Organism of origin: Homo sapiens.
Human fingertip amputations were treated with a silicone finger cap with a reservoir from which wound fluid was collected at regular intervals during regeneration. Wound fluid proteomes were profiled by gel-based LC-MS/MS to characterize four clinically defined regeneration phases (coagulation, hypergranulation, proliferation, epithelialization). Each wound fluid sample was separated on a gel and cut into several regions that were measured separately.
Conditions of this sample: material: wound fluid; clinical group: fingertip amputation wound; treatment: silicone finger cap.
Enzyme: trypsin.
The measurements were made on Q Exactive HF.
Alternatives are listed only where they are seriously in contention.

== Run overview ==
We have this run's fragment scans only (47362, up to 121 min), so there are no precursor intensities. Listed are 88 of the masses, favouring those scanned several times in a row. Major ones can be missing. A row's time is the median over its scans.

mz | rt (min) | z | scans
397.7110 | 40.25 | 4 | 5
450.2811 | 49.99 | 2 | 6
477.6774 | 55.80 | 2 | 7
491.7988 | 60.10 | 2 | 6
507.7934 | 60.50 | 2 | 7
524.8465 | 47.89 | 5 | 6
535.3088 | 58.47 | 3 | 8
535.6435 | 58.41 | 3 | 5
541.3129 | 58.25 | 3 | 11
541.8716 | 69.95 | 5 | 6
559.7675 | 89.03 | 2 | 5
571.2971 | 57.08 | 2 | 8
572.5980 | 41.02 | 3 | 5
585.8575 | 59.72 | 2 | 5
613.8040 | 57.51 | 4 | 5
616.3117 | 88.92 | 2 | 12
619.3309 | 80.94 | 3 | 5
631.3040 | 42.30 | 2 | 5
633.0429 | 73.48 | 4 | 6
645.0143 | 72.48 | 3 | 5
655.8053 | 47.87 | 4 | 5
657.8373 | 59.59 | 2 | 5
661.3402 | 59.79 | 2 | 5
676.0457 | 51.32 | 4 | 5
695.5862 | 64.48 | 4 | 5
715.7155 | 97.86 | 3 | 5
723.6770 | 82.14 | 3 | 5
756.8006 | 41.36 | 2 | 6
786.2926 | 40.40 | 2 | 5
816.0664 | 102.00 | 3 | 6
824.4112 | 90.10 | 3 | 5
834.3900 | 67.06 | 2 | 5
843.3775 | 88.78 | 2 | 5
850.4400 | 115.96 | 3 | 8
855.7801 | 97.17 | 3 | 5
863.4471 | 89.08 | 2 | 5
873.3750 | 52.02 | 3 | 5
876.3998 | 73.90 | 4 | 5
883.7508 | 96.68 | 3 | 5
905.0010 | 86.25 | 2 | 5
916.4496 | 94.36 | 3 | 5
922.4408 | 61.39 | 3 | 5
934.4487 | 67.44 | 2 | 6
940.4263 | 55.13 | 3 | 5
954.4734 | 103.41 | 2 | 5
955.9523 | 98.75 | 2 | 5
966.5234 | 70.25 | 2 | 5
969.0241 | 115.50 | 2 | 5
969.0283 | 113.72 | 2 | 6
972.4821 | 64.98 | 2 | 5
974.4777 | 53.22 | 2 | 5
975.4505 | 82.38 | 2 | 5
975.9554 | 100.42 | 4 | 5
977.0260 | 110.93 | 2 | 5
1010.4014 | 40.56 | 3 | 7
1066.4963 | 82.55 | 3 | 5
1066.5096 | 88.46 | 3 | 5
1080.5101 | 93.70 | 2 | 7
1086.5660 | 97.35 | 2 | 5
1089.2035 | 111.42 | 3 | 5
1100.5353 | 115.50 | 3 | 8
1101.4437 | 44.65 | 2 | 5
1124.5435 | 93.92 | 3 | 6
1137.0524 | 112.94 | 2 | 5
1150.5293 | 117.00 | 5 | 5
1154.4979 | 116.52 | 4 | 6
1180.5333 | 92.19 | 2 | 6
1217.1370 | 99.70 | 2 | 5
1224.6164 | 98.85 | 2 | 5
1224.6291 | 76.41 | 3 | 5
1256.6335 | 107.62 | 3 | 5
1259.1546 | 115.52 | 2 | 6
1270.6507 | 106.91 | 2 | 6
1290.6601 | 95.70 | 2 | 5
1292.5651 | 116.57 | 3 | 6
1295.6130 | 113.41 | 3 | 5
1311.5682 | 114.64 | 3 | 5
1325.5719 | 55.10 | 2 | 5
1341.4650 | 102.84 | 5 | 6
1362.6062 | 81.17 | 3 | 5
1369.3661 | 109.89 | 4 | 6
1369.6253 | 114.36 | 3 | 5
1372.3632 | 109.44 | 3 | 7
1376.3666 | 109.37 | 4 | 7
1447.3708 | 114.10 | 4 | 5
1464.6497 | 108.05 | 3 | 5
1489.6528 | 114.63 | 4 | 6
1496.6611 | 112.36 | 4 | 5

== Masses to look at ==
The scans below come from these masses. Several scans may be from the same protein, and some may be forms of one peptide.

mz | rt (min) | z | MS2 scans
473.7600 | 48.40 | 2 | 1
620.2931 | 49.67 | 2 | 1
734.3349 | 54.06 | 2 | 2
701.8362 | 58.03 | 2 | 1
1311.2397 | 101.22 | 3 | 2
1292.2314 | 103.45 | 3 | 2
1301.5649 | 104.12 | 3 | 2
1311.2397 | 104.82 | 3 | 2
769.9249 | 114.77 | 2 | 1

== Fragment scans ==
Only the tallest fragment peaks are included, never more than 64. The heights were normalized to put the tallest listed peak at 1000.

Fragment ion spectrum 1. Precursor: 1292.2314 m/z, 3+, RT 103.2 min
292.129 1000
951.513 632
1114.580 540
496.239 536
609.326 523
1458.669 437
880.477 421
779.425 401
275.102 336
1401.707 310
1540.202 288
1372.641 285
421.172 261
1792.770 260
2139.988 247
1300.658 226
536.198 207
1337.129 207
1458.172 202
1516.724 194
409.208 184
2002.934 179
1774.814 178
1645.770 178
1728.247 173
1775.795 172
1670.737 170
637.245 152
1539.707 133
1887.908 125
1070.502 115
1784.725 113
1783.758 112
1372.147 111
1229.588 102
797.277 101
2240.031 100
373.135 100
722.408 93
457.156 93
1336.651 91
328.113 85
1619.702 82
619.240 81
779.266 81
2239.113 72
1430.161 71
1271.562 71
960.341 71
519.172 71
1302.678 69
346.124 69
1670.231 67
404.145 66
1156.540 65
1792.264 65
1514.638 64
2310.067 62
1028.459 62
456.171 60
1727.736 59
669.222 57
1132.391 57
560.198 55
First choice: YQEDTC(cam)YGDAGSAFAVHDLEEDTWYATGILSFDK
Match confidence: 0.99
Ions assigned:
275.102: b2-17
292.129: b2
328.113: internal-EDT-18
346.124: internal-EDT
373.135: internal-QED
404.145: b3-17
409.208: y3
421.172: b3
496.239: y4
519.172: b4-17
536.198: b4
609.326: y5
619.240: b5-18
637.245: b5
722.408: y6
779.266: b6-18
779.425: y7
797.277: b6
880.477: y8
951.513: y9
960.341: b7
1070.502: y18^2
1114.580: y10
1132.391: b9
1300.658: y11
1372.147: y25^2
1372.641: y25^2+i
1401.707: y12
1458.172: y27^2
1458.669: y27^2+i
1516.724: y13
1539.707: y28^2
1540.202: y28^2+i
1619.702: y29^2
1645.770: y14
1670.231: y30^2
1670.737: y30^2+i
1727.736: y31^2
1728.247: y31^2+i
1774.814: y15
1783.758: y32-17^2
1792.264: y32^2
1792.770: y32^2+i
1887.908: y16
2002.934: y17
2139.988: y18
2310.067: y20

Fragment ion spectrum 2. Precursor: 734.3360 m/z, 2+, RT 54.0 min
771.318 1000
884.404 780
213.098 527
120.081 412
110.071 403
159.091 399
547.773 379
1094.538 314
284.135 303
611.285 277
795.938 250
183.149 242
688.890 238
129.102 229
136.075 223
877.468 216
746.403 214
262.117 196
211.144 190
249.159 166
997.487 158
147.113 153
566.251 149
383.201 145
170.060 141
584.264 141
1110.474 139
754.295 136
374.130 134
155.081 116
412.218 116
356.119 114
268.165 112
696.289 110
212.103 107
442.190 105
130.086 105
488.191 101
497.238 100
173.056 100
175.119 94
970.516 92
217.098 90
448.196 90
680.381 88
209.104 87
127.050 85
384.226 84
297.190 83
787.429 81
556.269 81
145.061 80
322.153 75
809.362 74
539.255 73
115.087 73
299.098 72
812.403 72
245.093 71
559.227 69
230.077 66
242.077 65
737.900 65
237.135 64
First choice: GDSGGPLLC(cam)NNVAHG
Match confidence: 0.99
Ions assigned:
110.071: Imm-H
145.061: a2
155.081: internal-GP
173.056: b2
183.149: internal-PL-28
209.104: internal-AH
211.144: internal-PL
212.103: internal-GGP
213.098: y2
242.077: b3-18
268.165: internal-GPL
284.135: y3
299.098: b4-18
356.119: b5-18
374.130: b5
383.201: y4
488.191: internal-C(cam)NNV
539.255: y10-17^2
547.773: y10^2
556.269: a7
566.251: b7-18
584.264: b7
611.285: y6
754.295: y7-17
771.318: y7
884.404: y8
997.487: y9
1094.538: y10

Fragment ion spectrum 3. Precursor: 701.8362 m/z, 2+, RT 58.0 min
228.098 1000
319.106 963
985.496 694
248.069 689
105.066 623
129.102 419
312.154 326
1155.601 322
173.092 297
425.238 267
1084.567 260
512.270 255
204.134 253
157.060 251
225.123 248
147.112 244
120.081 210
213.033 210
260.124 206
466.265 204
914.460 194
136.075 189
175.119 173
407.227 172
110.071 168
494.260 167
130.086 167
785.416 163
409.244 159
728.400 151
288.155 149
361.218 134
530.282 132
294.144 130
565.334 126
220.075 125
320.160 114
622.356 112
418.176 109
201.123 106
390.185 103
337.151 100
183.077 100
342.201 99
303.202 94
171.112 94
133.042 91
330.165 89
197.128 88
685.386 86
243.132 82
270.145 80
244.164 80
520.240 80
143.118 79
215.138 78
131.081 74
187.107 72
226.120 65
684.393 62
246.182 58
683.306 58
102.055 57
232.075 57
First choice: SC(cam)AVAE(cam)YGVYVK
Match confidence: 0.50
Lower-ranked matches: SC(cam)AVAEYGVYVK(cam), probability 0.05
Ions assigned for the leading candidate:
129.102: y1-18
130.086: y1-17
133.042: Imm-C(cam)
136.075: Imm-Y
147.112: y1
220.075: a2
246.182: y2
248.069: b2
319.106: b3
320.160: internal-YGV
409.244: y3
418.176: b4
520.240: internal-VAE(cam)Y
565.334: y5
728.400: y6
914.460: y7
985.496: y8
1084.567: y9
1155.601: y10

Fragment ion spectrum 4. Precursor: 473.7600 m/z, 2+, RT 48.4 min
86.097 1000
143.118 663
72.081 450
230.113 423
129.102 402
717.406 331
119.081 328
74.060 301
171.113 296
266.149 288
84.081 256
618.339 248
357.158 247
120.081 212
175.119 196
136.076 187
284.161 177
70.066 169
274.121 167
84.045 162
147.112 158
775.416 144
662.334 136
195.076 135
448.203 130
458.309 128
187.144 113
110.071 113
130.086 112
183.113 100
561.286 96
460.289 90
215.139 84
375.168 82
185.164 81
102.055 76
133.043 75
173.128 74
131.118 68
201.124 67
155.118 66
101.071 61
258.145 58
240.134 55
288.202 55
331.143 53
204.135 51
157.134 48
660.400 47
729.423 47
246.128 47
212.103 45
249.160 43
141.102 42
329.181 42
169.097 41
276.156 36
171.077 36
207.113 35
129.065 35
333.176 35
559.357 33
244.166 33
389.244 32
First choice: TQVC(cam)GILR
Match confidence: 0.99
Ions assigned:
72.081: Imm-V
74.060: a1
84.045: Imm-Q-17
86.097: Imm-L/I
101.071: Imm-Q
133.043: Imm-C(cam)
175.119: y1
212.103: b2-18
230.113: b2
288.202: y2
329.181: b3
331.143: internal-C(cam)GI
458.309: y4
618.339: y5
717.406: y6

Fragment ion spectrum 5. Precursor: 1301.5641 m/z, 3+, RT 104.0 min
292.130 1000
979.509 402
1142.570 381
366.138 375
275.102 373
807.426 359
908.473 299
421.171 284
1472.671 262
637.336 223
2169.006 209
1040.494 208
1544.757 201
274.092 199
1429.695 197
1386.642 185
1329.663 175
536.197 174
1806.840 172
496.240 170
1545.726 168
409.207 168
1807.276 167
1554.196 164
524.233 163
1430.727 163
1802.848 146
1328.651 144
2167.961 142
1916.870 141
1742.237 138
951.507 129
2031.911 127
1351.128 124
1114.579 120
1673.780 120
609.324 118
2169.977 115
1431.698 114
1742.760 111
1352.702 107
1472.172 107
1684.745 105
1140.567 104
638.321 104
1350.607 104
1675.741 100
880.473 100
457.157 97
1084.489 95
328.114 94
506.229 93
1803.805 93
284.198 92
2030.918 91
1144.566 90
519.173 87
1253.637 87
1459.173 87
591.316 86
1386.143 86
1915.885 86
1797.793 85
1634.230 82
First choice: YQEDTC(cam)YGDAGSAFAVHDLEEDTWYATGILS(fo)FDK
Match confidence: 0.25
Lower-ranked matches: YQEDTC(cam)YGDAGSAFAVHDLEEDTWYAT(fo)GILSFDK, probability 0.15
Ions assigned for the leading candidate:
275.102: b2-17
284.198: internal-GIL
292.130: b2
409.207: y3
421.171: b3
506.229: y4-18
519.173: b4-17
524.233: y4
536.197: b4
807.426: y7
908.473: y8
979.509: y9
1084.489: y18^2
1142.570: y10
1328.651: y11
1329.663: y11+i
1350.607: y24^2
1386.143: y25^2
1386.642: y25^2+i
1429.695: y12
1472.172: y27^2
1472.671: y27^2+i
1673.780: y14
1675.741: y30-17^2
1915.885: y16
2030.918: y17
2031.911: y17+i
2167.961: y18

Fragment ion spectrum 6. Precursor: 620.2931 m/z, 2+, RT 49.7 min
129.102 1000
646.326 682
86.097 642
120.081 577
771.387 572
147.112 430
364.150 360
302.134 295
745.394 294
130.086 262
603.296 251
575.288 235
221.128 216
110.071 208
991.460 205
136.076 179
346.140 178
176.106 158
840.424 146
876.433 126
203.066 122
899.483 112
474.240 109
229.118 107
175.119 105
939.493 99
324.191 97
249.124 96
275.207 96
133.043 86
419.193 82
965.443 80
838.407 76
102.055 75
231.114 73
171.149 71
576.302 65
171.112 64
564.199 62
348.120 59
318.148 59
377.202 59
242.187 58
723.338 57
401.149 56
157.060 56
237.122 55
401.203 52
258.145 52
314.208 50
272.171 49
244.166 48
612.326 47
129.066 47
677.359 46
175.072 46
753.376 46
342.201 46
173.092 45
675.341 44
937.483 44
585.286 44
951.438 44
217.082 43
First choice: FTDMVATANNR
Match confidence: 0.99
Ions assigned:
120.081: Imm-F
175.119: y1
221.128: a2
231.114: b2-18
249.124: b2
346.140: b3-18
348.120: internal-TDM
364.150: b3
474.240: y4
575.288: y5
646.326: y6
745.394: y7
876.433: y8
991.460: y9
Further peaks fit a co-eluting peptide: SDVVYTDWKK/2 at m/z 620.81, with y1 147.112, b2 203.066, y2 275.207, b3 302.134, b4 401.203, y5 677.359, y6 840.424, y7 939.493

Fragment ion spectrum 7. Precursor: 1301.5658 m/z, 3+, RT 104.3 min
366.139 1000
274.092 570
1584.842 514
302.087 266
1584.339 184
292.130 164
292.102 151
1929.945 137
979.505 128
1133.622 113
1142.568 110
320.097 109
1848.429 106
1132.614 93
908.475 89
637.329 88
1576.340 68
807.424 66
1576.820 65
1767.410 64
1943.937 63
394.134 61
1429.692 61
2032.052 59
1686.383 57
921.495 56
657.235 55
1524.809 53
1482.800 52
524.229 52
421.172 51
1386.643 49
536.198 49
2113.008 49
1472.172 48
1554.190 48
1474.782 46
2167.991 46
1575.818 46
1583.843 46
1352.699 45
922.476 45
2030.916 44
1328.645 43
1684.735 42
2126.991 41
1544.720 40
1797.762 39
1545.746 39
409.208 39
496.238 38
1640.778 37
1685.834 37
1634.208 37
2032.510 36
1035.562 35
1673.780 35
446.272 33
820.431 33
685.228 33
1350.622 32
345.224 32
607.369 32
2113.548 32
Compared with scan 1, the neutral mass is about 28.00 Da heavier. Recurring here: that scan's b2, b3, b4 and y3. Shifted by that mass: that scan's y4 to 524.229, y5 to 637.329, y7 to 807.424, y8 to 908.475, y9 to 979.505.
First choice: YQEDTC(cam)YGDAGSAFAVHDLEEDTWYATGILS(fo)FDK
Match confidence: 0.85
Ions assigned:
292.130: b2
409.208: y3
421.172: b3
524.229: y4
536.198: b4
637.329: y5
807.424: y7
908.475: y8
979.505: y9
1142.568: y10
1328.645: y11
1350.622: y24^2
1429.692: y12
1472.172: y27^2
1544.720: y13
1673.780: y14
1797.762: y32-17^2
2030.916: y17
2167.991: y18

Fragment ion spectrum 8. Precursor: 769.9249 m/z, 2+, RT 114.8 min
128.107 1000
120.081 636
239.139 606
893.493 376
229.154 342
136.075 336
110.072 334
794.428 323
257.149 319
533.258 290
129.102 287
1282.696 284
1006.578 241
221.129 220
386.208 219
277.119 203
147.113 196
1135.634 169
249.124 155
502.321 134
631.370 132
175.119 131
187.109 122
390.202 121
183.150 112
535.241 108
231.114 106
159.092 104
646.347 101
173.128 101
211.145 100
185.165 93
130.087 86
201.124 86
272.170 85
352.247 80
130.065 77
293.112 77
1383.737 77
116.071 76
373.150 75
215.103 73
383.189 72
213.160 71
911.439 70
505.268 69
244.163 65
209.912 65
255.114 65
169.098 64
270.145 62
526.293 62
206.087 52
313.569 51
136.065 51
First choice: (ac)-ITFELVYEELLK
Match confidence: 0.85
Ions assigned:
120.081: Imm-F
128.107: a1
129.102: y1-18
130.087: y1-17
136.075: Imm-Y
147.113: y1
185.165: internal-LV-28
213.160: internal-LV
221.129: internal-TF-28
229.154: a2
231.114: internal-TF-18
239.139: b2-18
249.124: internal-TF
257.149: b2
277.119: internal-FE
293.112: internal-YE
386.208: b3-18
390.202: internal-FEL
502.321: y4
505.268: a4
533.258: b4
535.241: internal-YEEL
631.370: y5
646.347: b5
794.428: y6
893.493: y7
1006.578: y8
1135.634: y9
1282.696: y10
1383.737: y11

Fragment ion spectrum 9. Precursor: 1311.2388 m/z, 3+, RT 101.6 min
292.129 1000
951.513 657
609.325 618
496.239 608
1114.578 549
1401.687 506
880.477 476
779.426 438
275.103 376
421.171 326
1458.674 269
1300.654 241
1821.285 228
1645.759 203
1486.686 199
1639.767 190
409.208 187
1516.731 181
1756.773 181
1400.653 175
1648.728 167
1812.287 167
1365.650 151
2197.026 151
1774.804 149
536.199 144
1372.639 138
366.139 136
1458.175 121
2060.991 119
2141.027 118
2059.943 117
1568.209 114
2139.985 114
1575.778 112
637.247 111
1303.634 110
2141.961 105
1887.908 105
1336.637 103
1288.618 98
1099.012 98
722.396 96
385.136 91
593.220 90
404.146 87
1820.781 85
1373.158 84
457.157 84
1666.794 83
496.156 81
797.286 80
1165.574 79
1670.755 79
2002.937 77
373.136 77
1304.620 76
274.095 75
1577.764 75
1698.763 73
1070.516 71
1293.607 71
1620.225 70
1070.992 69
First choice: YQEDTC(cam)YGDAGSAFAVH(cam)DLEEDTWYATGILSFDK
Match confidence: 0.35
Lower-ranked matches: YQEDTC(cam)YGDAGSAFAVHD(cam)LEEDTWYATGILSFDK, probability 0.35
Ions assigned for the leading candidate:
275.103: b2-17
292.129: b2
373.136: internal-QED
404.146: b3-17
409.208: y3
421.171: b3
496.239: y4
536.199: b4
609.325: y5
637.247: b5
722.396: y6
779.426: y7
797.286: b6
880.477: y8
951.513: y9
1099.012: y18^2
1114.578: y10
1300.654: y11
1336.637: y23^2
1400.653: y25^2
1401.687: y12
1458.175: y26^2
1458.674: y26^2+i
1486.686: y27^2
1516.731: y13
1568.209: y28^2
1645.759: y14
1698.763: y30^2
1774.804: y15
1812.287: y32-17^2
1820.781: y32^2
1821.285: y32^2+i
1887.908: y16
2002.937: y17
2197.026: y18

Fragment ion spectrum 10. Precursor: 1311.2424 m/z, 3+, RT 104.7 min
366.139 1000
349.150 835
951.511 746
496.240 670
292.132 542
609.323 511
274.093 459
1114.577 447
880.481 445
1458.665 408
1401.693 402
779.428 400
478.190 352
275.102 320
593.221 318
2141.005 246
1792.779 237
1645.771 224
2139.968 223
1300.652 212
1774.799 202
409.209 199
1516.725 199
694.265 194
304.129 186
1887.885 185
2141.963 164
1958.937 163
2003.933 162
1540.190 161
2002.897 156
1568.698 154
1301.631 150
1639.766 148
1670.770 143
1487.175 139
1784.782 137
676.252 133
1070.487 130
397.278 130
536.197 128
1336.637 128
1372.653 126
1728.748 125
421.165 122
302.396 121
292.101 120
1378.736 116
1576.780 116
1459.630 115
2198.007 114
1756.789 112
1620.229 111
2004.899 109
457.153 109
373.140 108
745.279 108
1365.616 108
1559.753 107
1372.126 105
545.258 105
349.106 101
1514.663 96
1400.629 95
First choice: YQE(cam)DTC(cam)YGDAGSAFAVHDLEEDTWYATGILSFDK
Match confidence: 0.45
Lower-ranked matches: YQED(cam)TC(cam)YGDAGSAFAVHDLEEDTWYATGILSFDK, probability 0.20; (cam)-YQEDTC(cam)YGDAGSAFAVHDLEEDTWYATGILSFDK, probability 0.05
Ions assigned for the leading candidate:
275.102: b2-17
292.132: b2
409.209: y3
478.190: b3
496.240: y4
593.221: b4
609.323: y5
676.252: b5-18
694.265: b5
779.428: y7
880.481: y8
951.511: y9
1070.487: y18^2
1114.577: y10
1300.652: y11
1336.637: y24^2
1372.126: y25^2
1401.693: y12
1516.725: y13
1645.771: y14
1756.789: y15-18
1774.799: y15
1887.885: y16
2002.897: y17
2139.968: y18

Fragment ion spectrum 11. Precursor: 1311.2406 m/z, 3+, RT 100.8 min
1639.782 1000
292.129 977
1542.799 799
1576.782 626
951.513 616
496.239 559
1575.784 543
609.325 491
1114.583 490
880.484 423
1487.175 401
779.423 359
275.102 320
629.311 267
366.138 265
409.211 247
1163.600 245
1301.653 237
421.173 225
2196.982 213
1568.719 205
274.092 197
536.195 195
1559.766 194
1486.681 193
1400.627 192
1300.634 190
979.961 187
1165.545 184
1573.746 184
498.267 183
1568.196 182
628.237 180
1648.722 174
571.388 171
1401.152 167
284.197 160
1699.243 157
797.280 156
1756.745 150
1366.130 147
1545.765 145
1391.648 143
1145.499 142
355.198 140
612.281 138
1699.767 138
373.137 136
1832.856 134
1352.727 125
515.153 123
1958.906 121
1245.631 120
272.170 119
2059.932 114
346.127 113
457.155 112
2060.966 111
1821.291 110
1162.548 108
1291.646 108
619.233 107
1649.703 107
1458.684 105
First choice: YQEDTC(cam)YGDAGSAFAVHDLEED(cam)TWYATGILSFDK
Match confidence: 0.30
Ions assigned:
275.102: b2-17
284.197: internal-GIL
292.129: b2
373.137: internal-QED
409.211: y3
421.173: b3
496.239: y4
536.195: b4
609.325: y5
619.233: b5-18
779.423: y7
797.280: b6
880.484: y8
951.513: y9
1114.583: y10
1300.634: y11
1391.648: y25-18^2
1486.681: y27^2
1487.175: y27^2+i
1568.196: y28^2
1573.746: y13
2059.932: y17
2196.982: y18

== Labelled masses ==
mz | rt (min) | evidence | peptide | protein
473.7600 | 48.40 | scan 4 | TQVC(cam)GILR | G6PD
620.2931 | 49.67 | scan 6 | FTDMVATANNR | CHIT1
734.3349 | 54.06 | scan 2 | GDSGGPLLC(cam)NNVAHG | CTSG
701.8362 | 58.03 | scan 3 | SC(cam)AVAE(cam)YGVYVK (uncertain) | HP (or a close relative), if the peptide is right
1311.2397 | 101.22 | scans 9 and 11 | YQEDTC(cam)YGDAGSAFAVH(cam)DLEEDTWYATGILSFDK (only a guess) | HP, if the peptide is right
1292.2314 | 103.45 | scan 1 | YQEDTC(cam)YGDAGSAFAVHDLEEDTWYATGILSFDK | HP
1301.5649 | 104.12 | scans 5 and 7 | YQEDTC(cam)YGDAGSAFAVHDLEEDTWYATGILS(fo)FDK | HP
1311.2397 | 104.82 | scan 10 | YQE(cam)DTC(cam)YGDAGSAFAVHDLEEDTWYATGILSFDK (only a guess) | HP, if the peptide is right
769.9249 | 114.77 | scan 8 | (ac)-ITFELVYEELLK | ITIH4